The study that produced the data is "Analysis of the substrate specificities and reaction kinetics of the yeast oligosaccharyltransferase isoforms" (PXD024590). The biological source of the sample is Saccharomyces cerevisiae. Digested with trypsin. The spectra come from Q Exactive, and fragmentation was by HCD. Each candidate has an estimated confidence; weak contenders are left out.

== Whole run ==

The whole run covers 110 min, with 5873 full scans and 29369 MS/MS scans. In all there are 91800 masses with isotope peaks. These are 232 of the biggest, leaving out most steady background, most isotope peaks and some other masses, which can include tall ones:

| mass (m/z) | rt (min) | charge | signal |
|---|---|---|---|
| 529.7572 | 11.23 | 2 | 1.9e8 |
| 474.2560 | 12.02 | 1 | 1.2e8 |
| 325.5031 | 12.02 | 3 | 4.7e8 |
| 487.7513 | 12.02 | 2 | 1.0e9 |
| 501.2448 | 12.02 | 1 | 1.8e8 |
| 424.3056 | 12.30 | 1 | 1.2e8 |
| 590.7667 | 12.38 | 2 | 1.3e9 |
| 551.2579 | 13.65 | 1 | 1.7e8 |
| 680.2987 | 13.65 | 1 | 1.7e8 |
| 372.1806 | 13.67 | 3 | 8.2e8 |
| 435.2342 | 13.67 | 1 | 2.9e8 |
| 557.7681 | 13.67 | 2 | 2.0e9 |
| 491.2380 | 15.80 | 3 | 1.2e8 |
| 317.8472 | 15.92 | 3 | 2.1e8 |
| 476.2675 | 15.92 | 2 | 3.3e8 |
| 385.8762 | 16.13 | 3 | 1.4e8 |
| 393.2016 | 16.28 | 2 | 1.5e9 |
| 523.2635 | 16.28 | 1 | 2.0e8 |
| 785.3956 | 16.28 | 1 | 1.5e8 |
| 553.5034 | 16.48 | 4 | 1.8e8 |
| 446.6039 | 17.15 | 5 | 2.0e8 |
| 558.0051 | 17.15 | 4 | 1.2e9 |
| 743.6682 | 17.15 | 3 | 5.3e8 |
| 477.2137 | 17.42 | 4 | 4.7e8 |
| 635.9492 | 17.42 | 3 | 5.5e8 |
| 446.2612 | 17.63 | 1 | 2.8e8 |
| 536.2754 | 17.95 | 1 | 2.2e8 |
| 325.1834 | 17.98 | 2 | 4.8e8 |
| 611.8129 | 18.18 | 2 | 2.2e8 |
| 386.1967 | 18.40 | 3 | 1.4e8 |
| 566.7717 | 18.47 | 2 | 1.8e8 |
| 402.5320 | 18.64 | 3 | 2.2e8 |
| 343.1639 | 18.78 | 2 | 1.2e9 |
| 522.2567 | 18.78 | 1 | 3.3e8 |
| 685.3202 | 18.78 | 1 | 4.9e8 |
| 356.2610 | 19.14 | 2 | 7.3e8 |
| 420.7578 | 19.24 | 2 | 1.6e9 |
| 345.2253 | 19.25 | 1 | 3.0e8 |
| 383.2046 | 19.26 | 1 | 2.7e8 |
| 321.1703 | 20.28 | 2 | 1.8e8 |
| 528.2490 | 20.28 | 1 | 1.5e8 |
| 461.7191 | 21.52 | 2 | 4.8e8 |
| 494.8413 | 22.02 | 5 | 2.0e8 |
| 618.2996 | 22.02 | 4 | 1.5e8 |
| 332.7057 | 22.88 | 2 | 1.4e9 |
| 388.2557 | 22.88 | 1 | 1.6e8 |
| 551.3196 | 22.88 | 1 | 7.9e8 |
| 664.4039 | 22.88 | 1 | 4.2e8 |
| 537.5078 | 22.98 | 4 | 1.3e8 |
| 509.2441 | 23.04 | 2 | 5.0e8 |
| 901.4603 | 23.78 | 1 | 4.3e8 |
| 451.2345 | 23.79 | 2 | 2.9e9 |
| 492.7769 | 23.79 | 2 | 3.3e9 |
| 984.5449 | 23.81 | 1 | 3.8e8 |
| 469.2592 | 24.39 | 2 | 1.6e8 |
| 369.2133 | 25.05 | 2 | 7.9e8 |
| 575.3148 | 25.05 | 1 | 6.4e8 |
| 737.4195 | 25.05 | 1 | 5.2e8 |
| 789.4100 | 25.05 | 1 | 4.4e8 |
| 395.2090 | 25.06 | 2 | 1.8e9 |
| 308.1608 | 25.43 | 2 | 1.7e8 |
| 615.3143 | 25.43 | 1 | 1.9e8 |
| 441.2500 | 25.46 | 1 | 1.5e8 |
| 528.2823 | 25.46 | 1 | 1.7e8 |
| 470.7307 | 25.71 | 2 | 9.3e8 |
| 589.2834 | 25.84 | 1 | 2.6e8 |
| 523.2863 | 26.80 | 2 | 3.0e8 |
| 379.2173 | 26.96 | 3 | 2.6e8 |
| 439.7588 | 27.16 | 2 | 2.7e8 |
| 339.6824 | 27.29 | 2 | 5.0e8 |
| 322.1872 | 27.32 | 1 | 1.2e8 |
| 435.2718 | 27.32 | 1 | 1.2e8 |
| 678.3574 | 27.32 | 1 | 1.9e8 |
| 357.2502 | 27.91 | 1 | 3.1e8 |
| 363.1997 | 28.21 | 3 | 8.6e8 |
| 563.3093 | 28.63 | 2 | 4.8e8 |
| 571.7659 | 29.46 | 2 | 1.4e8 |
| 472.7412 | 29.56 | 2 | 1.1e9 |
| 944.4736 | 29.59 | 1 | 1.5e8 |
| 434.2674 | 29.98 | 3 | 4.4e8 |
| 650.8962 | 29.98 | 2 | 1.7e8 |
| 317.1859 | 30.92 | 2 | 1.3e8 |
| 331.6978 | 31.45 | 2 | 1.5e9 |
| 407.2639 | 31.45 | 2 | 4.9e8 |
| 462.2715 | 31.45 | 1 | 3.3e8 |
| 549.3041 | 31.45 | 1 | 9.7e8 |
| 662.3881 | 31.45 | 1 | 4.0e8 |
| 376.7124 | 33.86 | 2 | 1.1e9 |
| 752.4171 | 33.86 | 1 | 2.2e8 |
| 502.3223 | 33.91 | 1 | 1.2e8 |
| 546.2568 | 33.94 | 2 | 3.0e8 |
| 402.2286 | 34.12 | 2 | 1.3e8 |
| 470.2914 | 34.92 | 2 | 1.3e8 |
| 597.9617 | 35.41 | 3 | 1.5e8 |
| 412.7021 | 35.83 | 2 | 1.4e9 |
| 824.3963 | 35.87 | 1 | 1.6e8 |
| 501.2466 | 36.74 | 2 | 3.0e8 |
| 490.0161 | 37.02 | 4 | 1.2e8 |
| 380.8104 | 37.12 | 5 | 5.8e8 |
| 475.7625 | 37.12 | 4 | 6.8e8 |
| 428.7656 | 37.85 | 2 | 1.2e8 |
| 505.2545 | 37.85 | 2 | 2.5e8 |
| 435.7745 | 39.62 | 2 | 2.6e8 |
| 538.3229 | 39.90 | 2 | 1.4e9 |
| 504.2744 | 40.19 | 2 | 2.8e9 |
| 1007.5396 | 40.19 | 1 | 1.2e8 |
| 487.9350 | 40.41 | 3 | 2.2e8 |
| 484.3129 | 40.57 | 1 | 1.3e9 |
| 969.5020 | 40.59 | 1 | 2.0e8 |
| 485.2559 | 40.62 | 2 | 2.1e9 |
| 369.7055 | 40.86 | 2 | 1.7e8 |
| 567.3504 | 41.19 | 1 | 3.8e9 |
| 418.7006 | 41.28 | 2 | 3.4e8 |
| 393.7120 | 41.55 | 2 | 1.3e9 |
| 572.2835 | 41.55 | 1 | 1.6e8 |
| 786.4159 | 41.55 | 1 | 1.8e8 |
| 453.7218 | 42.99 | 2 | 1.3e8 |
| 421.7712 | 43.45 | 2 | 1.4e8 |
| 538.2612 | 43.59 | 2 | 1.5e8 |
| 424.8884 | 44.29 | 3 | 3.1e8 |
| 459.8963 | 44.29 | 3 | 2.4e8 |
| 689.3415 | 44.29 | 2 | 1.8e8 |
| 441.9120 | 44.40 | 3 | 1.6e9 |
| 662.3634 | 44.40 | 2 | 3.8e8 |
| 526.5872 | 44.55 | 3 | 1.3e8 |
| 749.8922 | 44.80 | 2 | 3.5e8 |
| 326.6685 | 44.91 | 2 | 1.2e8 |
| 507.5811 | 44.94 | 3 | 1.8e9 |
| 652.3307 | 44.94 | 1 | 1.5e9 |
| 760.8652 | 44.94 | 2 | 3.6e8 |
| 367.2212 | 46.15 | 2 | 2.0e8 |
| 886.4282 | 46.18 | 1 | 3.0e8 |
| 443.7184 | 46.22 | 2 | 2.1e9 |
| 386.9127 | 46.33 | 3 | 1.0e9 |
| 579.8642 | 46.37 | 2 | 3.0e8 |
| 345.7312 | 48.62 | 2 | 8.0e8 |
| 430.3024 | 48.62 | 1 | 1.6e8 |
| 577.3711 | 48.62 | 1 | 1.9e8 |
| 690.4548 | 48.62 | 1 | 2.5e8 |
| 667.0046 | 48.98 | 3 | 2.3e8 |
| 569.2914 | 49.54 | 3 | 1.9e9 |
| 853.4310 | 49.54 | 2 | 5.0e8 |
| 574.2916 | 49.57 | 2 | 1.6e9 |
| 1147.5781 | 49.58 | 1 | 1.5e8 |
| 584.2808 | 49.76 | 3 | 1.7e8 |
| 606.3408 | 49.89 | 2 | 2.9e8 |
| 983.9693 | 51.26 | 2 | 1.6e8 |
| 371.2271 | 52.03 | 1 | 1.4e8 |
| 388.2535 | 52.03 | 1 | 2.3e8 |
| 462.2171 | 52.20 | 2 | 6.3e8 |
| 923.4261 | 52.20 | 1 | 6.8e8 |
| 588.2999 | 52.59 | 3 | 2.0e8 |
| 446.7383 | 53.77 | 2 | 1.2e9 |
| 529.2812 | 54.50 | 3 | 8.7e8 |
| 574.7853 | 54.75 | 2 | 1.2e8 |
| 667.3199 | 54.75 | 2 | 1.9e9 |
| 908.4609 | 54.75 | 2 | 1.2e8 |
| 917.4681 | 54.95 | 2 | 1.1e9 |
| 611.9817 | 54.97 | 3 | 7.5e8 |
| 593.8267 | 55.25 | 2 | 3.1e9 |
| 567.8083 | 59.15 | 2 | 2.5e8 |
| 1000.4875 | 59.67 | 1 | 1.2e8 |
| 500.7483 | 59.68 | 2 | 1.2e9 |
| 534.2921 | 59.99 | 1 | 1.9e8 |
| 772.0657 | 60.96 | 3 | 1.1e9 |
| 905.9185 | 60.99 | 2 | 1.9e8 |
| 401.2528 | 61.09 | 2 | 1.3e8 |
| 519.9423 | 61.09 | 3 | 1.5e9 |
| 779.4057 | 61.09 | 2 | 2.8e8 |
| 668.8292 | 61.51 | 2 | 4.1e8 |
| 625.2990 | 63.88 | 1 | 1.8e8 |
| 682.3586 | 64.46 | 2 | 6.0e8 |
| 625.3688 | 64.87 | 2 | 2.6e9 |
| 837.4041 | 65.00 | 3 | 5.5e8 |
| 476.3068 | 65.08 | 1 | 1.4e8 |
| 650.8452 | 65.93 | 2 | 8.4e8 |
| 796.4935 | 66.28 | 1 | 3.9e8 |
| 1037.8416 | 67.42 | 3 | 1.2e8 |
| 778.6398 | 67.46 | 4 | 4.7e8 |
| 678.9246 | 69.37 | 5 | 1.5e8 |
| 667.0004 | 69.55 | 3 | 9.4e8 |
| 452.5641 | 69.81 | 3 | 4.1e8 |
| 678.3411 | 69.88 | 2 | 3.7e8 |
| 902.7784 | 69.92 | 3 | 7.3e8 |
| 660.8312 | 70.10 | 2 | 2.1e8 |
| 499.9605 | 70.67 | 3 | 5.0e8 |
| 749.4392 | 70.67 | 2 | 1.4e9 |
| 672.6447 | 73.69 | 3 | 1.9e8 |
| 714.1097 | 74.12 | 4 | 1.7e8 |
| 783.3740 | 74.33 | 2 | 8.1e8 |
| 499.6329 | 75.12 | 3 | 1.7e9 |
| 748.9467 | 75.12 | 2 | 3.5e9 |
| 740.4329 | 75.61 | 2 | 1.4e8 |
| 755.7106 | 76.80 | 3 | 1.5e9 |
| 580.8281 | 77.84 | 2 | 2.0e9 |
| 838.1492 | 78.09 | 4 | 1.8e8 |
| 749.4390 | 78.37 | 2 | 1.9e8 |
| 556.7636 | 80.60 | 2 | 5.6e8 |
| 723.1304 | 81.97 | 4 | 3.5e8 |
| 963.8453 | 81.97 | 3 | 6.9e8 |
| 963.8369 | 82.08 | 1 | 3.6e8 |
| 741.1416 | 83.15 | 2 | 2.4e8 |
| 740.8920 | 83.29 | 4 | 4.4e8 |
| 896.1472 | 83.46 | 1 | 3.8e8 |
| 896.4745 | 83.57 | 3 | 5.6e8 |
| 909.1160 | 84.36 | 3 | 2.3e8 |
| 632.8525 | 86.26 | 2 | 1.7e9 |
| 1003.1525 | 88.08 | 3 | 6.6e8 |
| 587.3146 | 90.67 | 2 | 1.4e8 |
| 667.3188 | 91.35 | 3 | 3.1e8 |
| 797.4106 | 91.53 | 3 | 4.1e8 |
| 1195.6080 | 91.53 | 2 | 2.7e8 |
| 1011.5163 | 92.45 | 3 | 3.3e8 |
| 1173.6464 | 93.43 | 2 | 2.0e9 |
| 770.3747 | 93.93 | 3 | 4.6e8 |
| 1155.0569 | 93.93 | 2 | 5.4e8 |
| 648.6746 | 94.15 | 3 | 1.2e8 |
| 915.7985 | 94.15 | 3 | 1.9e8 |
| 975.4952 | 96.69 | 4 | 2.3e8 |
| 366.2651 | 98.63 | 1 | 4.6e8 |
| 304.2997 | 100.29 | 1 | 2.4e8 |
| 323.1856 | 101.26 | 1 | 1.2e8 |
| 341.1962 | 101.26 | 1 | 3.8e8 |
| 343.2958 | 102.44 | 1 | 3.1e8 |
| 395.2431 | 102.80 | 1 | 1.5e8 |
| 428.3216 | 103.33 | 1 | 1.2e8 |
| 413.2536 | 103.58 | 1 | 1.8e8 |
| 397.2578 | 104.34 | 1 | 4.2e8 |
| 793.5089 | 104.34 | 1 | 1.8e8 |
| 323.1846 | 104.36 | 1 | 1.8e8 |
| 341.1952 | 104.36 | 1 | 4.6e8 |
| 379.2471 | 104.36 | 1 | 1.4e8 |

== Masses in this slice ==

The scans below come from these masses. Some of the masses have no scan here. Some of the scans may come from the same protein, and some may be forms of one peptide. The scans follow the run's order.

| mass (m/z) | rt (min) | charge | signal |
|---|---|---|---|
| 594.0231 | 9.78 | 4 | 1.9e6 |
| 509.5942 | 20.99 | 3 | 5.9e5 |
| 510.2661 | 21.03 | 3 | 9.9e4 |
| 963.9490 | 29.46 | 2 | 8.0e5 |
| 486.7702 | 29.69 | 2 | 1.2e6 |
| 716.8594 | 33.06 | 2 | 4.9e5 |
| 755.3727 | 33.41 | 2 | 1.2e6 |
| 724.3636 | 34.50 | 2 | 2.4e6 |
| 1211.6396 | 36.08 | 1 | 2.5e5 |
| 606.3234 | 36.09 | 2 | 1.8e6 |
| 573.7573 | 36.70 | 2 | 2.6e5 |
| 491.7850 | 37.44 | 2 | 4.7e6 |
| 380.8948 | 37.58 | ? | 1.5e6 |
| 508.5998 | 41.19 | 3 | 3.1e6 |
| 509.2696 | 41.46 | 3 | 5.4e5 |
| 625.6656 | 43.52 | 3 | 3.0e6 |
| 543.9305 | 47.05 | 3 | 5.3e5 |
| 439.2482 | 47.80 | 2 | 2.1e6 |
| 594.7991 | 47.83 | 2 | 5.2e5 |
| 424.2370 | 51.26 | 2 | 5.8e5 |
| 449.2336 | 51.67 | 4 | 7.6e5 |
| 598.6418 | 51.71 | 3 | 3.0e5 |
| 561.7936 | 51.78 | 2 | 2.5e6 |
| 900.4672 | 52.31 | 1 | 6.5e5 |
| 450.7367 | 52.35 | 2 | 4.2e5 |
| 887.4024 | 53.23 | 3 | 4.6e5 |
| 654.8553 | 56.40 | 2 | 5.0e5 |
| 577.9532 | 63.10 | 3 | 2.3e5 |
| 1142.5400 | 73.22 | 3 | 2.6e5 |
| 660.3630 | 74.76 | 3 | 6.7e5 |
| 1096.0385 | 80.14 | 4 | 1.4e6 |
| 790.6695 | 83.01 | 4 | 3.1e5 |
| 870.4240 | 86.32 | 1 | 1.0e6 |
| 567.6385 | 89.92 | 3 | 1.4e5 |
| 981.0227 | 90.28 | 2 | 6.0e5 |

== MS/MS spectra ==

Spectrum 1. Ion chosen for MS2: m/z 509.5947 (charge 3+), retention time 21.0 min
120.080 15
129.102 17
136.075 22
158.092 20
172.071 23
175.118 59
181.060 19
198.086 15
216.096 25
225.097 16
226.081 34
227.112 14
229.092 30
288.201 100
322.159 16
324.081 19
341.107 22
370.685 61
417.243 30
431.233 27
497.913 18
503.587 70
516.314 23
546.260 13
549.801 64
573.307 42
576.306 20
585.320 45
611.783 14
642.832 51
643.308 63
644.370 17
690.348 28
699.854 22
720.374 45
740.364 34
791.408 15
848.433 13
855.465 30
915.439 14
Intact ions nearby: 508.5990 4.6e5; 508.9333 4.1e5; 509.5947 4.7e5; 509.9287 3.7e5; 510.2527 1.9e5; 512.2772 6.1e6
Peak identities: 175.118 -> y(1), 288.201 -> y(2), 417.243 -> y(3), 516.314 -> y(4), 644.370 -> y(6), 855.465 -> y(8), 549.801 -> y(10) 2+, 585.320 -> y(11) 2+, 642.832 -> y(12) 2+, 699.854 -> y(13) 2+, 158.092 -> y(1)-NH3, 225.097 -> b(2)-H2O, 226.081 -> b(2)-NH3, 341.107 -> b(3)-NH3, 503.587 -> p-H2O 3+, 172.071 -> internal-NG
Proposed sequence: QNDASRPNGAVELR
Confidence: very strong

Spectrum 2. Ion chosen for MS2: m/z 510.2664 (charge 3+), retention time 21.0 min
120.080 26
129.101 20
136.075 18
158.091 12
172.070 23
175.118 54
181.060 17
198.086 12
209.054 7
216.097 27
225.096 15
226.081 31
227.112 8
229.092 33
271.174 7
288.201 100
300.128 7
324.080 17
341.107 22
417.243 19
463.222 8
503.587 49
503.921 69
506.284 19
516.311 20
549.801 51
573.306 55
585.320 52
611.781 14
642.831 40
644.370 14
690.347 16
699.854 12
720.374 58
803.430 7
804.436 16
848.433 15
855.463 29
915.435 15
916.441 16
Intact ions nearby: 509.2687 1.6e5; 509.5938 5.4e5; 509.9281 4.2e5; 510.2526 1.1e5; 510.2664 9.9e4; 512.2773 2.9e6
Peak identities: 175.118 -> y(1), 288.201 -> y(2), 417.243 -> y(3), 516.311 -> y(4), 644.370 -> y(6), 855.463 -> y(8), 506.284 -> y(9) 2+, 549.801 -> y(10) 2+, 585.320 -> y(11) 2+, 642.831 -> y(12) 2+, 699.854 -> y(13) 2+, 158.091 -> y(1)-NH3, 271.174 -> y(2)-NH3, 225.096 -> b(2)-H2O, 226.081 -> b(2)-NH3, 341.107 -> b(3)-NH3, 503.587 -> p-H2O 3+, 172.070 -> internal-NG, 503.921 -> p-H2O 3+ M+1
Proposed sequence: QNDASRPNGAVELR with an M+2 precursor
Confidence: strong

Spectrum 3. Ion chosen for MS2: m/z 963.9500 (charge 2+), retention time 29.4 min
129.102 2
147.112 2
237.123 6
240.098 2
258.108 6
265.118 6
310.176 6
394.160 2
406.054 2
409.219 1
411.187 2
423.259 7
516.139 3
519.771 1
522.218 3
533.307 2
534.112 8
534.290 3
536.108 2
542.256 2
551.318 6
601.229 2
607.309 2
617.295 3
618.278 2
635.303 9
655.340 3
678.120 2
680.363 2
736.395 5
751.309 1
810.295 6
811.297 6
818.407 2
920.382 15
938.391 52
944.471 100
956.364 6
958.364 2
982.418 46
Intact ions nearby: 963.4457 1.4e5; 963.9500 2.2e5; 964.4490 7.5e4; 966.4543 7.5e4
Peak identities: none
Proposed sequence: unassigned

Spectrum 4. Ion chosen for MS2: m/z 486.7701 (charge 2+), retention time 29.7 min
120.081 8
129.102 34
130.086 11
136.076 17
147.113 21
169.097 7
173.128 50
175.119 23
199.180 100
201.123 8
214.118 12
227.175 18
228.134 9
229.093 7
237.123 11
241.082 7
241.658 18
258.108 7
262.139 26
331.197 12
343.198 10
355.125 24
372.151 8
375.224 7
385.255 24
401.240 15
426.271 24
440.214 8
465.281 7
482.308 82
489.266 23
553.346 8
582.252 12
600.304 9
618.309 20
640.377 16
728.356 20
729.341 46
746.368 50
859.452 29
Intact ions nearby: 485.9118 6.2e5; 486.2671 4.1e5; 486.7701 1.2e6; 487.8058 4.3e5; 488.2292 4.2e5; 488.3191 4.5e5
Peak identities: 147.113 -> y(1), 262.139 -> y(2), 375.224 -> y(3), 489.266 -> y(4), 618.309 -> y(5), 746.368 -> y(6), 859.452 -> y(7), 227.175 -> b(2), 129.102 -> y(1)-H2O, 130.086 -> y(1)-NH3, 600.304 -> y(5)-H2O, 728.356 -> y(6)-H2O, 729.341 -> y(6)-NH3, 199.180 -> a(2), 228.134 -> internal-NL, 258.108 -> internal-QE, 372.151 -> internal-QEN
Proposed sequence: LLQENLDK
Confidence: very strong

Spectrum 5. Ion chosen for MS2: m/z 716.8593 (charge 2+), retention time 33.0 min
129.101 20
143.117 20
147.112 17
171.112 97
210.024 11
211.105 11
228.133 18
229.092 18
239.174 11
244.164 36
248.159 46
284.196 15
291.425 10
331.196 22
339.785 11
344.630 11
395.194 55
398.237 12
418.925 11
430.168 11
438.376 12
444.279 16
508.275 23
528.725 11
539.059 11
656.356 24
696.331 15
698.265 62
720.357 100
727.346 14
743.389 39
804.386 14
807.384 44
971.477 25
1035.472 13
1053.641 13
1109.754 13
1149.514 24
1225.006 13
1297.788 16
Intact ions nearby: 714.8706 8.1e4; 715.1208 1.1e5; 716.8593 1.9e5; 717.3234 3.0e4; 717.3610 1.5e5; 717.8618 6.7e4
Peak identities: 147.112 -> y(1), 248.159 -> y(2), 395.194 -> y(3), 508.275 -> y(4), 720.357 -> y(6), 807.384 -> y(7), 1035.472 -> y(9), 1149.514 -> y(10), 171.112 -> b(2), 284.196 -> b(3), 398.237 -> b(4), 129.101 -> y(1)-H2O, 331.196 -> y(3)-CH4SO, 444.279 -> y(4)-CH4SO, 656.356 -> y(6)-CH4SO, 743.389 -> y(7)-CH4SO, 971.477 -> y(9)-CH4SO, 696.331 -> b(7)-NH3, 143.117 -> a(2), 228.133 -> internal-LN, 229.092 -> internal-NN, 430.168 -> internal-NNNS
Proposed sequence: VALNNNSPDIM[+15.9949]TK
Confidence: very strong

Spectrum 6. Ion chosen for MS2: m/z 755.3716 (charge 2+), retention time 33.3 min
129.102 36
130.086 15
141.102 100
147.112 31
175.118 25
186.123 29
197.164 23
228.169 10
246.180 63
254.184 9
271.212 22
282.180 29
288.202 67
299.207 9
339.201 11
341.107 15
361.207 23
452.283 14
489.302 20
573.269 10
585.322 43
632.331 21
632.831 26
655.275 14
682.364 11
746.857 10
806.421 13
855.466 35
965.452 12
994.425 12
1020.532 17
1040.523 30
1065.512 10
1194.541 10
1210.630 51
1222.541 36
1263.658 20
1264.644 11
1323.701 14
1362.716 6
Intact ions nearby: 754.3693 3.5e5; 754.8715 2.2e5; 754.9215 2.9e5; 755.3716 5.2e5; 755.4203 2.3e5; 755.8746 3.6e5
Compared with scan 1, this peptide measures about 17.03 Da lighter. Recurring here: scan 1's y(1), y(2), y(8) and y(11) 2+.
Peak identities: 175.118 -> y(1), 288.202 -> y(2), 855.466 -> y(8), 585.322 -> y(11) 2+, 341.107 -> b(3), 655.275 -> b(6), 994.425 -> b(10), 1222.541 -> b(12), 1194.541 -> a(12), 746.857 -> p-NH3 2+
Proposed sequence: [-17.0265]-QNDASRPNGAVELR
Confidence: strong

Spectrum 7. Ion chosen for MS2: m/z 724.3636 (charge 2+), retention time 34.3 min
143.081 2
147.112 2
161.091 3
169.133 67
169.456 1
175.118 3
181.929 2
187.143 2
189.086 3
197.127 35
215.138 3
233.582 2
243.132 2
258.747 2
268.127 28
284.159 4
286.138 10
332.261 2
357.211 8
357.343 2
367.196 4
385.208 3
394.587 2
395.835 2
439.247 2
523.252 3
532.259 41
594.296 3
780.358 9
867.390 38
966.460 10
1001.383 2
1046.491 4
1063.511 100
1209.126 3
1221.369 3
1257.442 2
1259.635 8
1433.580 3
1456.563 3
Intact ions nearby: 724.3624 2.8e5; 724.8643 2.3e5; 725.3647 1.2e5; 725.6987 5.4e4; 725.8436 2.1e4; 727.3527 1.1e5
Peak identities: 175.118 -> y(1), 594.296 -> y(4), 780.358 -> y(6), 867.390 -> y(7), 966.460 -> y(8), 1063.511 -> y(9), 532.259 -> y(9) 2+, 1259.635 -> y(11), 189.086 -> b(2), 286.138 -> b(3), 385.208 -> b(4), 1046.491 -> y(9)-NH3, 523.252 -> y(9)-H2O 2+, 268.127 -> b(3)-H2O, 367.196 -> b(4)-H2O, 161.091 -> a(2), 357.211 -> a(4), 169.133 -> internal-PV-CO, 197.127 -> internal-PV, 284.159 -> internal-PVS
Proposed sequence: STPVPVSGEYQQR
Confidence: very strong

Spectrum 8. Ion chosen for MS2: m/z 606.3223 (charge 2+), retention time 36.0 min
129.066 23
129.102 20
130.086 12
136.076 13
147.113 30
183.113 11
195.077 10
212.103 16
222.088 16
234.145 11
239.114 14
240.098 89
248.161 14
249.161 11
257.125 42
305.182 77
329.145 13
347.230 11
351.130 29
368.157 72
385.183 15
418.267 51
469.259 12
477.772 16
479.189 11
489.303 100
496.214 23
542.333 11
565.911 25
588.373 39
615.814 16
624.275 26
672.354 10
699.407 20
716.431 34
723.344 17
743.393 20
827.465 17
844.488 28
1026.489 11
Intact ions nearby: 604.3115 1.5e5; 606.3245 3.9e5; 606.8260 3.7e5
Peak identities: 147.113 -> y(1), 248.161 -> y(2), 305.182 -> y(3), 418.267 -> y(4), 489.303 -> y(5), 588.373 -> y(6), 716.431 -> y(7), 844.488 -> y(8), 240.098 -> b(2), 368.157 -> b(3), 496.214 -> b(4), 624.275 -> b(5), 723.344 -> b(6), 129.102 -> y(1)-H2O, 130.086 -> y(1)-NH3, 699.407 -> y(7)-NH3, 827.465 -> y(8)-NH3, 477.772 -> y(9)-H2O 2+, 222.088 -> b(2)-H2O, 351.130 -> b(3)-NH3, 479.189 -> b(4)-NH3, 212.103 -> a(2), 257.125 -> internal-QQ, 385.183 -> internal-QQQ
Proposed sequence: [-17.0265]-QQQQQVALGTK
Confidence: very strong

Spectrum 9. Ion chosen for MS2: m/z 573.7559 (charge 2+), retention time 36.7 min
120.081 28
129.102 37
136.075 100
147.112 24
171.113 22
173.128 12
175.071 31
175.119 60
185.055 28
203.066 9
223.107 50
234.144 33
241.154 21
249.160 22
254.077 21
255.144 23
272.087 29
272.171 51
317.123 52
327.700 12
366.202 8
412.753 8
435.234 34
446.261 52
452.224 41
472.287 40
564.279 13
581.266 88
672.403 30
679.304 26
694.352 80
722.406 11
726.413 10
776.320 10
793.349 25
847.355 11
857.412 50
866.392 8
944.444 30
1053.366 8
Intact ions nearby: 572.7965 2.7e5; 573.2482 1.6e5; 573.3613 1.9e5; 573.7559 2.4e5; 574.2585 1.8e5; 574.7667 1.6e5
Peak identities: 175.119 -> y(1), 452.224 -> y(3), 581.266 -> y(4), 694.352 -> y(5), 857.412 -> y(6), 944.444 -> y(7), 203.066 -> b(2), 185.055 -> b(2)-H2O, 272.087 -> b(3)-H2O, 175.071 -> a(2), 136.075 -> imm Y
Proposed sequence: DSSYIEYNR
Confidence: very strong

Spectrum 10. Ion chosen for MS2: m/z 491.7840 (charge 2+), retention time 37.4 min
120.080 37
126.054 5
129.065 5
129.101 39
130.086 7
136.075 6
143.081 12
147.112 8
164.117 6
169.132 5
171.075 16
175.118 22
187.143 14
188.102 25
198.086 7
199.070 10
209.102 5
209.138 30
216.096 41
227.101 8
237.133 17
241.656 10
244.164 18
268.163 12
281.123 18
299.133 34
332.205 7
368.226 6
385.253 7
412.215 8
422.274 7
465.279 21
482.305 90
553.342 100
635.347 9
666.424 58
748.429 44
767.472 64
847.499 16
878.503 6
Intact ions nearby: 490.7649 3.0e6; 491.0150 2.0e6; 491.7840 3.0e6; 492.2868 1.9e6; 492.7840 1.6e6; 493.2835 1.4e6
Peak identities: 175.118 -> y(1), 385.253 -> y(3), 482.305 -> y(4), 241.656 -> y(4) 2+, 553.342 -> y(5), 666.424 -> y(6), 767.472 -> y(7), 216.096 -> b(2), 368.226 -> y(3)-NH3, 465.279 -> y(4)-NH3, 198.086 -> b(2)-H2O, 199.070 -> b(2)-NH3, 299.133 -> b(3)-H2O, 412.215 -> b(4)-H2O, 188.102 -> a(2)
Proposed sequence: NTTIAPPIR
Confidence: strong

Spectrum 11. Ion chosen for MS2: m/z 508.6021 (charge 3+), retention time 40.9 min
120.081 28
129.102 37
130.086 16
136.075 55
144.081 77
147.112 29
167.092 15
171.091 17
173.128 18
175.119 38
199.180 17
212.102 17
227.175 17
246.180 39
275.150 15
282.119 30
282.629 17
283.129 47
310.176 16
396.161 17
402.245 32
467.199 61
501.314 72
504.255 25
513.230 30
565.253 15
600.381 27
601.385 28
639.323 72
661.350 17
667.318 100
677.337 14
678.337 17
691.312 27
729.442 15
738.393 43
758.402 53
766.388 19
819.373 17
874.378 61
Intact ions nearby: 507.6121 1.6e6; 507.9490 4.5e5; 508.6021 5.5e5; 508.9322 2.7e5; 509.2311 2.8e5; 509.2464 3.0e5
Peak identities: 147.112 -> y(1), 246.180 -> y(2), 661.350 -> y(6), 758.402 -> y(7), 504.255 -> b(4), 667.318 -> b(5), 766.388 -> b(6), 129.102 -> y(1)-H2O, 130.086 -> y(1)-NH3, 639.323 -> a(5), 738.393 -> a(6), 513.230 -> internal-PNSVD, 136.075 -> imm Y
Proposed sequence: RYPSYVPNSVDVK
Confidence: very strong

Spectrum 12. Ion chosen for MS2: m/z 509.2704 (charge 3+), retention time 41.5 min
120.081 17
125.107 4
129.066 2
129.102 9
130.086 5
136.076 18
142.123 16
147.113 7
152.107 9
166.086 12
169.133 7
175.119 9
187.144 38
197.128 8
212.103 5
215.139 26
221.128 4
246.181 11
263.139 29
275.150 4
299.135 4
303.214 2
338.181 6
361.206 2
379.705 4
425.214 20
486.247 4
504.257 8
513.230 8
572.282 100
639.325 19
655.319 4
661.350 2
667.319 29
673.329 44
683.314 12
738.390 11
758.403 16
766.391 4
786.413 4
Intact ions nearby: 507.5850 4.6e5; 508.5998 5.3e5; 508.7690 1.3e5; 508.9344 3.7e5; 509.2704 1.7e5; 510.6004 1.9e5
Peak identities: 147.113 -> y(1), 246.181 -> y(2), 361.206 -> y(3), 661.350 -> y(6), 758.403 -> y(7), 379.705 -> y(7) 2+, 504.257 -> b(4), 667.319 -> b(5), 766.391 -> b(6), 129.102 -> y(1)-H2O, 130.086 -> y(1)-NH3, 486.247 -> b(4)-H2O, 639.325 -> a(5), 738.390 -> a(6), 299.135 -> internal-PNS, 513.230 -> internal-PNSVD, 136.076 -> imm Y
Proposed sequence: RYPSYVPNSVDVK with an M+2 precursor
Confidence: very strong

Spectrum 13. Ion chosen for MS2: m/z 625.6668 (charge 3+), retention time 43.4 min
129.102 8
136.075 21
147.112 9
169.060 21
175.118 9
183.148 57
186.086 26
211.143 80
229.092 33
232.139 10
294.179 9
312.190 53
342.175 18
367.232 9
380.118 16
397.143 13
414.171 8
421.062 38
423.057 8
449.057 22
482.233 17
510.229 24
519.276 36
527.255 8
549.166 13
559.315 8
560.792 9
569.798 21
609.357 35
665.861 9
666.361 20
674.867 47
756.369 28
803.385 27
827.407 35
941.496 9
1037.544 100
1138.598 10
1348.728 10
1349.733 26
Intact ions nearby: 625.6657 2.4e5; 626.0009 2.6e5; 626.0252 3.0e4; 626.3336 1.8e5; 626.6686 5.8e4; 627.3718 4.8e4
Peak identities: 175.118 -> y(1), 756.369 -> y(6), 827.407 -> y(7), 1037.544 -> y(9), 519.276 -> y(9) 2+, 1138.598 -> y(10), 569.798 -> y(10) 2+, 1348.728 -> y(12), 674.867 -> y(12) 2+, 186.086 -> b(2), 414.171 -> b(4), 527.255 -> b(5), 560.792 -> y(10)-H2O 2+, 665.861 -> y(12)-H2O 2+, 169.060 -> b(2)-NH3, 397.143 -> b(4)-NH3, 510.229 -> b(5)-NH3, 183.148 -> internal-IP-CO, 211.143 -> internal-IP, 229.092 -> internal-NN, 294.179 -> internal-PLT-H2O, 312.190 -> internal-PLT, 342.175 -> internal-NNI
Proposed sequence: GQNNIPLTPLATNTHQR
Confidence: very strong

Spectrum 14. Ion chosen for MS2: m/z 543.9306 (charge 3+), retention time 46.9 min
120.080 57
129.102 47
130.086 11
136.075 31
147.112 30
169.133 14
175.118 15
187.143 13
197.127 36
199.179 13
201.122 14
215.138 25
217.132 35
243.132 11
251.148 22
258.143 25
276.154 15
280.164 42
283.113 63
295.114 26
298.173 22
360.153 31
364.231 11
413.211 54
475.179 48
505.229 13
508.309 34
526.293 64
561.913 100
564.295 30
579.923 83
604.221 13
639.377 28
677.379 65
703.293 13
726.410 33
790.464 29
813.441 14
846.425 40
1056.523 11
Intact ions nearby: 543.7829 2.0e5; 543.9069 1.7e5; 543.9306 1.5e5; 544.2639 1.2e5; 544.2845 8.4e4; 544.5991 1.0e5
Peak identities: 147.112 -> y(1), 276.154 -> y(2), 413.211 -> y(3), 526.293 -> y(4), 639.377 -> y(5), 726.410 -> y(6), 813.441 -> y(7), 1056.523 -> y(9), 197.127 -> b(2), 703.293 -> b(6), 129.102 -> y(1)-H2O, 130.086 -> y(1)-NH3, 258.143 -> y(2)-H2O, 169.133 -> a(2), 360.153 -> internal-PFD, 364.231 -> internal-ILH, 475.179 -> internal-PFDD, 604.221 -> internal-PFDDE, 120.080 -> imm F
Proposed sequence: VPFDDENSSILHEK
Confidence: very strong

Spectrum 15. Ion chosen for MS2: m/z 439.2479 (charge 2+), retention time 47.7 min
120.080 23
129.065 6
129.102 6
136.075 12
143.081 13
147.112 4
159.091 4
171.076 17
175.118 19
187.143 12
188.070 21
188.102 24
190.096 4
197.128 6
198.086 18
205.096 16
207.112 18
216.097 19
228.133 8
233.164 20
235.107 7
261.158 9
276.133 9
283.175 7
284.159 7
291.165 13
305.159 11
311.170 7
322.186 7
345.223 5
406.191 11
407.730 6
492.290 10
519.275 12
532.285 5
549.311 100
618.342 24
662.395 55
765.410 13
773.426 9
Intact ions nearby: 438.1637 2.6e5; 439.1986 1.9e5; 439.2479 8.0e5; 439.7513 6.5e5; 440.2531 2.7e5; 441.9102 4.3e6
Peak identities: 175.118 -> y(1), 322.186 -> y(2), 492.290 -> y(4), 549.311 -> y(5), 662.395 -> y(6), 216.097 -> b(2), 305.159 -> y(2)-NH3, 532.285 -> y(5)-NH3, 198.086 -> b(2)-H2O, 311.170 -> b(3)-H2O, 188.102 -> a(2), 228.133 -> internal-IGG, 233.164 -> internal-IF-CO, 261.158 -> internal-IF, 120.080 -> imm F
Proposed sequence: NTIGGIFR
Confidence: strong

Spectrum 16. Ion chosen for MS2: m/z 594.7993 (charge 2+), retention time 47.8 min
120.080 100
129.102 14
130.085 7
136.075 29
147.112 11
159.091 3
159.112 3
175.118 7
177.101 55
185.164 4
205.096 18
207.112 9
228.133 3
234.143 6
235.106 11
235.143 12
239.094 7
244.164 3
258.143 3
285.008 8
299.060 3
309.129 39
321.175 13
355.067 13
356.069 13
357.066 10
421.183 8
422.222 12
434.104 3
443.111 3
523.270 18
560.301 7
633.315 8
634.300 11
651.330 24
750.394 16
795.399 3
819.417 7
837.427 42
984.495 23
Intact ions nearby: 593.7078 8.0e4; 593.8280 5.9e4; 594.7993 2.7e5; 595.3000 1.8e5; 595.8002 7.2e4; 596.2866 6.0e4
Peak identities: 147.112 -> y(1), 234.143 -> y(2), 321.175 -> y(3), 422.222 -> y(4), 523.270 -> y(5), 651.330 -> y(6), 750.394 -> y(7), 837.427 -> y(8), 984.495 -> y(9), 205.096 -> b(2), 129.102 -> y(1)-H2O, 130.085 -> y(1)-NH3, 633.315 -> y(6)-H2O, 634.300 -> y(6)-NH3, 819.417 -> y(8)-H2O, 421.183 -> b(4)-H2O, 177.101 -> a(2), 207.112 -> internal-FS-CO, 228.133 -> internal-VQ, 235.106 -> internal-FS, 120.080 -> imm F
Proposed sequence: GFFSVQTTSSK
Confidence: very strong

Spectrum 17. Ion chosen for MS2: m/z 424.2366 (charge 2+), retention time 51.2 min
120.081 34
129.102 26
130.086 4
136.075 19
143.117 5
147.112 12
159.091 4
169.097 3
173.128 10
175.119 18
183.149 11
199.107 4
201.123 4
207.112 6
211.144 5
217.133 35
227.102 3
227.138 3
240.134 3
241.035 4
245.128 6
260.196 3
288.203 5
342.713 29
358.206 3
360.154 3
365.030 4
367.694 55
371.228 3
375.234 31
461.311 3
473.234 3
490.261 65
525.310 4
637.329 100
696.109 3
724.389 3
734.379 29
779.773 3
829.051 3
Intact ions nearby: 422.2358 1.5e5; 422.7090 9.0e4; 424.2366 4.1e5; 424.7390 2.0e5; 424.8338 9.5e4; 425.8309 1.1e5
Peak identities: 175.119 -> y(1), 375.234 -> y(3), 490.261 -> y(4), 637.329 -> y(5), 734.379 -> y(6), 367.694 -> y(6) 2+, 211.144 -> b(2), 473.234 -> b(4), 183.149 -> a(2), 173.128 -> internal-VT-CO, 201.123 -> internal-VT, 217.133 -> internal-PF-CO, 245.128 -> internal-PF, 360.154 -> internal-PFD, 120.081 -> imm F
Proposed sequence: LPFDVTR
Confidence: very strong

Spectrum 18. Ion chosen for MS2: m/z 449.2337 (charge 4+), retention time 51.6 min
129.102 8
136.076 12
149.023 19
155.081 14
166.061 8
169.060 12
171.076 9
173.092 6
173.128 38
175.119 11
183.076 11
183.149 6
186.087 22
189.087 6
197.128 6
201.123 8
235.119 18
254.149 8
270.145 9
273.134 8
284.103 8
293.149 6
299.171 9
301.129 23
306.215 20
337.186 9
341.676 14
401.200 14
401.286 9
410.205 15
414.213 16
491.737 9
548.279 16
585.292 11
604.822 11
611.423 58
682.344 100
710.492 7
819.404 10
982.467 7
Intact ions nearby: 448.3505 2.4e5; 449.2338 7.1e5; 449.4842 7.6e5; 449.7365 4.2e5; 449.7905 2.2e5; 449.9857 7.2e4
Peak identities: 175.119 -> y(1), 585.292 -> y(4), 293.149 -> y(4) 2+, 682.344 -> y(5), 341.676 -> y(5) 2+, 819.404 -> y(6), 410.205 -> y(6) 2+, 982.467 -> y(7), 491.737 -> y(7) 2+, 548.279 -> y(8) 2+, 604.822 -> y(9) 2+, 401.200 -> b(4), 183.076 -> b(2)-H2O, 173.092 -> a(2), 173.128 -> internal-SL-CO, 186.087 -> internal-GQ, 201.123 -> internal-SL, 235.119 -> internal-HP, 273.134 -> internal-YH-CO, 299.171 -> internal-LGQ, 301.129 -> internal-YH, 414.213 -> internal-LYH, 136.076 -> imm Y
Proposed sequence: EASLGQILYHPHIC[+57.0215]R
Confidence: very strong

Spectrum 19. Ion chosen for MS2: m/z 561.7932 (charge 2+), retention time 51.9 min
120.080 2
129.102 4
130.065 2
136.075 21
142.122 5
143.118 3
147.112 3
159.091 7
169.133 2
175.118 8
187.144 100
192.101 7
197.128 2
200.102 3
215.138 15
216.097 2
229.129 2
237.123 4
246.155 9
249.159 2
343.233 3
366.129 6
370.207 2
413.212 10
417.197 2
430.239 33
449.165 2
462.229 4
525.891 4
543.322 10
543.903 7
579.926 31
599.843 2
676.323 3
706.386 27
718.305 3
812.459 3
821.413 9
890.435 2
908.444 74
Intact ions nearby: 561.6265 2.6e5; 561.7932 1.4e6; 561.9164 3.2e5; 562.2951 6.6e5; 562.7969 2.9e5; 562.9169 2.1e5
Peak identities: 175.118 -> y(1), 246.155 -> y(2), 430.239 -> y(4), 543.322 -> y(5), 706.386 -> y(6), 821.413 -> y(7), 908.444 -> y(8), 215.138 -> b(2), 417.197 -> b(4), 229.129 -> y(2)-NH3, 413.212 -> y(4)-NH3, 890.435 -> y(8)-H2O, 197.128 -> b(2)-H2O, 187.144 -> a(2), 366.129 -> internal-SDY, 136.075 -> imm Y
Proposed sequence: TISDYIPSAR
Confidence: very strong

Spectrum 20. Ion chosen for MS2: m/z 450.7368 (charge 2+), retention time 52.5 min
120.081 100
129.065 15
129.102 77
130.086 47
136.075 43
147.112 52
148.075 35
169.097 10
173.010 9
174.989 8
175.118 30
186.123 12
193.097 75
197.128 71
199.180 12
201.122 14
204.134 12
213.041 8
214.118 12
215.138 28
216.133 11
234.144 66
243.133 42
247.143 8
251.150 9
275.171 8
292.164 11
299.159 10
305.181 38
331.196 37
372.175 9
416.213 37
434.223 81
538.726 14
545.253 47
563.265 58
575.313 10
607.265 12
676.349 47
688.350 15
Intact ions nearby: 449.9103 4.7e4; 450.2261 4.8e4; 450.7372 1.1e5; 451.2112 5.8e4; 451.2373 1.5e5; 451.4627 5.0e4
Peak identities: 147.112 -> y(1), 234.144 -> y(2), 305.181 -> y(3), 434.223 -> y(4), 563.265 -> y(5), 676.349 -> y(6), 129.102 -> y(1)-H2O, 130.086 -> y(1)-NH3, 216.133 -> y(2)-H2O, 416.213 -> y(4)-H2O, 545.253 -> y(5)-H2O, 197.128 -> a(2), 215.138 -> internal-LE-CO, 243.133 -> internal-LE, 372.175 -> internal-LEE
Proposed sequence: [-17.0265]-QILEEASK
Confidence: very strong

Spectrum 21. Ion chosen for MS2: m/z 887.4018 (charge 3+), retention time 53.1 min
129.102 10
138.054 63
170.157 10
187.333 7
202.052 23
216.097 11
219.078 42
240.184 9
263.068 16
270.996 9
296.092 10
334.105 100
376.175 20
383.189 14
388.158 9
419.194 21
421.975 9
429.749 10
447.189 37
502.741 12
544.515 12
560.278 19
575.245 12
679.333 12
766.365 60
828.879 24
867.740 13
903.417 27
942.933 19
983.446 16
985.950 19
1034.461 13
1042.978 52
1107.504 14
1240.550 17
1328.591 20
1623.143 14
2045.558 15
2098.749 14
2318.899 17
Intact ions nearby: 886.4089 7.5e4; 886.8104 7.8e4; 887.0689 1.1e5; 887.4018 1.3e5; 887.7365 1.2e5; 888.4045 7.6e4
Peak identities: 679.333 -> y(7), 766.365 -> y(8), 903.417 -> y(9), 1240.550 -> y(12), 985.950 -> y(19) 2+, 1042.978 -> y(20) 2+, 219.078 -> b(2), 334.105 -> b(3), 447.189 -> b(4), 575.245 -> b(5), 560.278 -> y(6)-H2O, 1034.461 -> y(20)-NH3 2+, 383.189 -> b(4)-CH4SO, 419.194 -> a(4), 216.097 -> internal-SQ, 263.068 -> internal-M[+15.9949]D, 388.158 -> internal-SYH
Proposed sequence: AM[+15.9949]DLQNSLDSQLSSSYHSTASSASR with an M+1 precursor
Confidence: strong

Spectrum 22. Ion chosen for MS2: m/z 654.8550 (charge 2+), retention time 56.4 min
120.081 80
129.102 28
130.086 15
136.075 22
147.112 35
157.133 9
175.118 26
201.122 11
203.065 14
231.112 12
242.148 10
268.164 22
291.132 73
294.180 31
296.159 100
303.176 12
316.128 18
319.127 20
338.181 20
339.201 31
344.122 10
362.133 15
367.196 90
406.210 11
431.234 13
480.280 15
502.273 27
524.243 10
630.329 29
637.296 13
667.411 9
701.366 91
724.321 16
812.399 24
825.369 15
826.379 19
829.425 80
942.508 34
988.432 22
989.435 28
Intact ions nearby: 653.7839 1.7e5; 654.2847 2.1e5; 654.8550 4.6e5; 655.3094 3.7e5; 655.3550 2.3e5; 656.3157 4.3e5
Peak identities: 175.118 -> y(1), 303.176 -> y(2), 431.234 -> y(3), 502.273 -> y(4), 630.329 -> y(5), 701.366 -> y(6), 829.425 -> y(7), 942.508 -> y(8), 296.159 -> b(3), 367.196 -> b(4), 480.280 -> b(5), 812.399 -> y(7)-NH3, 268.164 -> a(3), 339.201 -> a(4), 242.148 -> internal-LQ
Proposed sequence: [-17.0265]-QALALQAQAQQR
Confidence: very strong

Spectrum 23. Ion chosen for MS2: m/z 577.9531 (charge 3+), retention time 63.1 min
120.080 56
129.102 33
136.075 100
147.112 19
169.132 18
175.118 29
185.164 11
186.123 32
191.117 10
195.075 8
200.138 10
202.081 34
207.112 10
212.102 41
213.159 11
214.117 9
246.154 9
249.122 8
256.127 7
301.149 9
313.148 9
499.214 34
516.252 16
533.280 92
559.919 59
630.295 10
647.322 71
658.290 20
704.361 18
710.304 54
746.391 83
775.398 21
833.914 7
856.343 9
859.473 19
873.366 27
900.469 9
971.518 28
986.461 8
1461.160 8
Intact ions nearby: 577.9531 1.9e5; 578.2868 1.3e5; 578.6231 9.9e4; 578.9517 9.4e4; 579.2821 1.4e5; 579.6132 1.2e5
Peak identities: 175.118 -> y(1), 533.280 -> y(4), 647.322 -> y(5), 746.391 -> y(6), 859.473 -> y(7), 212.102 -> b(2), 710.304 -> b(7), 873.366 -> b(8), 516.252 -> y(4)-NH3, 630.295 -> y(5)-NH3, 195.075 -> b(2)-NH3, 856.343 -> b(8)-NH3, 185.164 -> internal-LV-CO, 186.123 -> internal-VN-CO, 213.159 -> internal-LV, 214.117 -> internal-VN, 313.148 -> internal-PNT, 499.214 -> internal-PNTAD, 120.080 -> imm F, 136.075 -> imm Y
Proposed sequence: PNPNTADYLVNPNFR
Confidence: very strong

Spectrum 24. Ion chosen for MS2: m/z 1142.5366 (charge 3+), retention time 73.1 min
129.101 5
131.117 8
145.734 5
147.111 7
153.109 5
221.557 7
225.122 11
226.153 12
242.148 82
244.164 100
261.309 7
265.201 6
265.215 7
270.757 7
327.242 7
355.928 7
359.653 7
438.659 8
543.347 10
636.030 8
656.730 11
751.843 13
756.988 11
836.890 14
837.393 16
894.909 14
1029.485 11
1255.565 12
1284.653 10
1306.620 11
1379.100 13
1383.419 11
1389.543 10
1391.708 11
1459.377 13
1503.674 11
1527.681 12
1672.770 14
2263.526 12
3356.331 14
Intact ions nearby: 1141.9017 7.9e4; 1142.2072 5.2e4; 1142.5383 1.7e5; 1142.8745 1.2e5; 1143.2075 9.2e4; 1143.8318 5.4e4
Peak identities: 147.111 -> y(1), 244.164 -> y(2), 543.347 -> y(5), 751.843 -> y(13) 2+, 1672.770 -> y(15), 836.890 -> y(15) 2+, 1306.620 -> y(24) 2+, 242.148 -> b(2), 1255.565 -> b(11), 129.101 -> y(1)-H2O, 226.153 -> y(2)-H2O, 1527.681 -> y(28)-NH3 2+, 225.122 -> b(2)-NH3, 327.242 -> a(3), 837.393 -> y(15) 2+ M+1
Proposed sequence: LQIN[+0.9840]DNDNNNVNAVVDGINNDNSDHYLSVPK
Confidence: very weak
Other possibilities: LQINDN[+0.9840]DNNNVNAVVDGINNDNSDHYLSVPK - very weak; LQINDNDNNNVNAVVDGINNDNSDHYLSVPK with an M+1 precursor - very weak
Deamidation and a 13C precursor both add about 1 Da.

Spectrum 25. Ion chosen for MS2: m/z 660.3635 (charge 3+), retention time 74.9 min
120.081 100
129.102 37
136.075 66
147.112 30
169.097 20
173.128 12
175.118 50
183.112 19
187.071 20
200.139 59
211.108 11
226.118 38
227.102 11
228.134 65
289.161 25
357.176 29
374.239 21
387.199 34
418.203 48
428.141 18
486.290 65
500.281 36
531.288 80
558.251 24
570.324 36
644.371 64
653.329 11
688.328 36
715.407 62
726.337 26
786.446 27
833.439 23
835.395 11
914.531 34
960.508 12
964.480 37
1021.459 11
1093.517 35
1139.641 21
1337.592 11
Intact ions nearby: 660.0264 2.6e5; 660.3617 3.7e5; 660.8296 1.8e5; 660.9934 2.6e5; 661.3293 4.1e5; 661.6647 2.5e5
Peak identities: 147.112 -> y(1), 374.239 -> y(3), 914.531 -> y(8), 1139.641 -> y(10), 570.324 -> y(10) 2+, 558.251 -> b(5), 726.337 -> b(7), 129.102 -> y(1)-H2O, 428.141 -> b(4)-NH3
Proposed sequence: QNSDLPALPQNAELIVQK with an M+1 precursor
Confidence: strong

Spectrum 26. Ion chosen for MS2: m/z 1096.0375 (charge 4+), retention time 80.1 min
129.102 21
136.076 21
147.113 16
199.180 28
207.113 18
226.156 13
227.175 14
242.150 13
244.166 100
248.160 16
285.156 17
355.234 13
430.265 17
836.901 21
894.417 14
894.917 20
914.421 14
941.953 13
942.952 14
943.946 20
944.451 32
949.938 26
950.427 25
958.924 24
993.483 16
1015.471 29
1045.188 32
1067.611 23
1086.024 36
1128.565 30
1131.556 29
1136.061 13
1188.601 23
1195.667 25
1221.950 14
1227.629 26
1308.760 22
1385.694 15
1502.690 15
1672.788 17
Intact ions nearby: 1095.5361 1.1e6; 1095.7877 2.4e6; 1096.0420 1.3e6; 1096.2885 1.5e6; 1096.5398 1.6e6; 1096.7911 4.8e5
Peak identities: 147.113 -> y(1), 244.166 -> y(2), 430.265 -> y(4), 1502.690 -> y(13), 1672.788 -> y(15), 836.901 -> y(15) 2+, 894.417 -> y(16) 2+, 943.946 -> y(17) 2+, 993.483 -> y(18) 2+, 1086.024 -> y(20) 2+, 227.175 -> b(2), 355.234 -> b(3), 1067.611 -> b(9), 1195.667 -> b(10), 1308.760 -> b(11), 129.102 -> y(1)-H2O, 226.156 -> y(2)-H2O, 199.180 -> a(2), 242.150 -> internal-LQ, 285.156 -> internal-VNA, 136.076 -> imm Y, 894.917 -> y(16) 2+ M+1, 944.451 -> y(17) 2+ M+1
Proposed sequence: LLQENLDKLQINDNDNNNVNAVVDGINNDNSDHYLSVPK with an M+3 precursor
Confidence: moderate
Other possibilities: LLQENLDKLQINDN[+0.9840]DNNNVNAVVDGINNDNSDHYLSVPK with an M+2 precursor - very weak; LLQENLDKLQINDNDN[+0.9840]NNVNAVVDGINNDNSDHYLSVPK with an M+2 precursor - very weak
Deamidation and a 13C precursor both add about 1 Da.

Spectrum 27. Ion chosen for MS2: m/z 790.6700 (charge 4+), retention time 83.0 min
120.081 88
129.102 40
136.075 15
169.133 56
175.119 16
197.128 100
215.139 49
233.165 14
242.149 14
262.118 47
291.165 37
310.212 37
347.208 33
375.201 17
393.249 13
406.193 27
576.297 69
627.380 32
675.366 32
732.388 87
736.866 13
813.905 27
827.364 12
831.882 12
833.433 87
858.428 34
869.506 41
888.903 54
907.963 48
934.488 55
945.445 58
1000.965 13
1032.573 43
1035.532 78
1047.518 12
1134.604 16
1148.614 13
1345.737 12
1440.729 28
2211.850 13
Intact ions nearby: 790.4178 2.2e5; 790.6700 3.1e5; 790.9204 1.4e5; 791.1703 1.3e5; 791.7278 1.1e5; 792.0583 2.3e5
Peak identities: 291.165 -> y(3), 406.193 -> y(4), 576.297 -> y(6), 675.366 -> y(7), 732.388 -> y(8), 833.433 -> y(9), 934.488 -> y(10), 1035.532 -> y(11), 1148.614 -> y(12), 262.118 -> b(3), 375.201 -> b(4), 736.866 -> b(13) 2+, 858.428 -> b(16) 2+, 907.963 -> b(17) 2+, 129.102 -> y(1)-H2O, 813.905 -> b(15)-H2O 2+, 347.208 -> a(4), 169.133 -> internal-VP-CO, 197.128 -> internal-VP, 215.139 -> internal-IT, 242.149 -> internal-AAV, 310.212 -> internal-PVI, 120.081 -> imm F
Proposed sequence: GGFIC[+57.0215]VQQRPSIETAAVPVITTTGVGLDSGK with an M+1 precursor
Confidence: strong

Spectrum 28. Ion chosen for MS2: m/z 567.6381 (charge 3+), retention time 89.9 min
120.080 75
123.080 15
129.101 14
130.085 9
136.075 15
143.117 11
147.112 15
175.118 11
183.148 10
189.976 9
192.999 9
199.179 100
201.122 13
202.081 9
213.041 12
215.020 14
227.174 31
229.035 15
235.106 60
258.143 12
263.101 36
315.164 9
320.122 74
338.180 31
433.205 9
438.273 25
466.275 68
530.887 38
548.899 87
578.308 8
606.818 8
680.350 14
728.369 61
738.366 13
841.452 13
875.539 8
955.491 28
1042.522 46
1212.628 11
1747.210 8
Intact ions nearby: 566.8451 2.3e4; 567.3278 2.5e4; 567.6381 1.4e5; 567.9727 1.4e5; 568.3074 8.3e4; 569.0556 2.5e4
Peak identities: 147.112 -> y(1), 466.275 -> y(3), 728.369 -> y(5), 841.452 -> y(6), 955.491 -> y(7), 1042.522 -> y(8), 578.308 -> y(9) 2+, 1212.628 -> y(10), 606.818 -> y(10) 2+, 680.350 -> y(11) 2+, 227.174 -> b(2), 129.101 -> y(1)-H2O, 130.085 -> y(1)-NH3, 199.179 -> a(2), 201.122 -> internal-LS, 202.081 -> internal-SN, 235.106 -> internal-DF-CO, 258.143 -> internal-GLS, 263.101 -> internal-DF, 315.164 -> internal-LSN, 320.122 -> internal-DFG, 433.205 -> internal-IDFG, 120.080 -> imm F, 136.075 -> imm Y
Proposed sequence: IIDFGLSNIFDYRK
Confidence: very strong

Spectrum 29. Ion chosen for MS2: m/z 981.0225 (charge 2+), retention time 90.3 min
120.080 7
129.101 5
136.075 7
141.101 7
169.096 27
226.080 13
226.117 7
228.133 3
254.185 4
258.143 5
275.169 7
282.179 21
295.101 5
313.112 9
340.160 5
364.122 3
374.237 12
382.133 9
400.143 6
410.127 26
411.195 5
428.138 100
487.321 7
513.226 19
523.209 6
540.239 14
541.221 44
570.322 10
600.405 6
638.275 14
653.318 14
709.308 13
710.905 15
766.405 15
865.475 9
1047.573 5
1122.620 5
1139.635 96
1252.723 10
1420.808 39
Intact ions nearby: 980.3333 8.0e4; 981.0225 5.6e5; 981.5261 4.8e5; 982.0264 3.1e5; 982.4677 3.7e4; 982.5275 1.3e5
Peak identities: 275.169 -> y(2), 374.237 -> y(3), 487.321 -> y(4), 600.405 -> y(5), 1139.635 -> y(10), 570.322 -> y(10) 2+, 1252.723 -> y(11), 1420.808 -> y(13), 710.905 -> y(13) 2+, 226.080 -> b(2), 313.112 -> b(3), 428.138 -> b(4), 541.221 -> b(5), 638.275 -> b(6), 709.308 -> b(7), 129.101 -> y(1)-H2O, 258.143 -> y(2)-NH3, 295.101 -> b(3)-H2O, 410.127 -> b(4)-H2O, 523.209 -> b(5)-H2O, 400.143 -> a(4), 513.226 -> a(5), 141.101 -> internal-PA-CO, 169.096 -> internal-PA, 226.117 -> internal-PQ, 228.133 -> internal-VQ, 282.179 -> internal-LPA, 340.160 -> internal-PQN, 411.195 -> internal-PQNA, 540.239 -> internal-PQNAE, 653.318 -> internal-PQNAEL
Proposed sequence: [-17.0265]-QNSDLPALPQNAELIVQK
Confidence: very strong

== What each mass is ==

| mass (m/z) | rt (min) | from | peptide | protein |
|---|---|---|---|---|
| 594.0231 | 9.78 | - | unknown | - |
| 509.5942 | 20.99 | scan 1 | QNDASRPNGAVELR | KIN2 |
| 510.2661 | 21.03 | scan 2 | QNDASRPNGAVELR with an M+2 precursor | KIN2 |
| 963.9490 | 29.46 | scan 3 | unknown | - |
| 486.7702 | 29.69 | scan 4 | LLQENLDK | KIN2 |
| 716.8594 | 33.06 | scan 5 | VALNNNSPDIM[+15.9949]TK | KIN2 |
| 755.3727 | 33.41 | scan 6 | [-17.0265]-QNDASRPNGAVELR | KIN2 |
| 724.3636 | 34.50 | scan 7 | STPVPVSGEYQQR | KIN2 |
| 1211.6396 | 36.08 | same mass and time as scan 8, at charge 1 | [-17.0265]-QQQQQVALGTK | KIN2 |
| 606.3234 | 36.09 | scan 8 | [-17.0265]-QQQQQVALGTK | KIN2 |
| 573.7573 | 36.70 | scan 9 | DSSYIEYNR | GPI10 |
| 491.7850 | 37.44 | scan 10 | NTTIAPPIR | KIN2 |
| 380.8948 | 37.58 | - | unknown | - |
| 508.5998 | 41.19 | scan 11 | RYPSYVPNSVDVK | KIN2 |
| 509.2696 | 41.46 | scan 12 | RYPSYVPNSVDVK with an M+2 precursor | KIN2 |
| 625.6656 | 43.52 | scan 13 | GQNNIPLTPLATNTHQR | KIN2 |
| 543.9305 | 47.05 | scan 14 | VPFDDENSSILHEK | KIN2 |
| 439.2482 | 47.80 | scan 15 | NTIGGIFR | KIN2 |
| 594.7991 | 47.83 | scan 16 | GFFSVQTTSSK | KIN2 (or a close relative) |
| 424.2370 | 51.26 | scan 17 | LPFDVTR | GPI10 |
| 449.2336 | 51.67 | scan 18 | EASLGQILYHPHIC[+57.0215]R | KIN2 (or a close relative) |
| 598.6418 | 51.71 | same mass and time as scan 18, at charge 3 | EASLGQILYHPHIC[+57.0215]R | KIN2 (or a close relative) |
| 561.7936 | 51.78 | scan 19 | TISDYIPSAR | KIN2 |
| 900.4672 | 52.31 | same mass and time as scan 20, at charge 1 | [-17.0265]-QILEEASK | KIN2 |
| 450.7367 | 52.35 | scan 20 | [-17.0265]-QILEEASK | KIN2 |
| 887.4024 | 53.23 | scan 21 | AM[+15.9949]DLQNSLDSQLSSSYHSTASSASR with an M+1 precursor | KIN2 |
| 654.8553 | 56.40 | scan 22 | [-17.0265]-QALALQAQAQQR | KIN2 |
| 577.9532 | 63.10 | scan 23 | PNPNTADYLVNPNFR | KIN2 |
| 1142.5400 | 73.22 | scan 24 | LQIN[+0.9840]DNDNNNVNAVVDGINNDNSDHYLSVPK (only a guess) | KIN2, if the peptide is right |
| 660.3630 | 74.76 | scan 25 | QNSDLPALPQNAELIVQK with an M+1 precursor | KIN2 |
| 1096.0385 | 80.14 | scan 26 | LLQENLDKLQINDNDNNNVNAVVDGINNDNSDHYLSVPK with an M+3 precursor (uncertain) | KIN2, if the peptide is right |
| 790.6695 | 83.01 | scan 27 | GGFIC[+57.0215]VQQRPSIETAAVPVITTTGVGLDSGK with an M+1 precursor | KIN2 |
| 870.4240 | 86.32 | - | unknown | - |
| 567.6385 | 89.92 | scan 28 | IIDFGLSNIFDYRK | KIN2 |
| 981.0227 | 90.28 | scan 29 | [-17.0265]-QNSDLPALPQNAELIVQK | KIN2 |

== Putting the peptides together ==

- Scans 1, 2, 4, 5, 6, 7, 8, 10, 11, 12, 13, 14, 15, 16, 18, 19, 20, 21, 22, 23, 25, 27, 28 and 29: 20 peptides of Serine/threonine-protein kinase KIN2 (KIN2, P13186). These scans cover residues 2-16, 76-89, 173-187, 264-277, 321-334, 520-555, 628-640, 653-660, 704-726, 732-740, 746-763, 768-775, 895-902, 921-931, 956-1011 and 1024-1040 of its 1147 residues. 2 of the peptides could also come from a close relative. Scans 24 and 26 may belong here too.
- Scans 9 and 17: 2 peptides of GPI mannosyltransferase 3 (GPI10, P30777). These scans cover residues 124-130 and 574-582 of its 616 residues.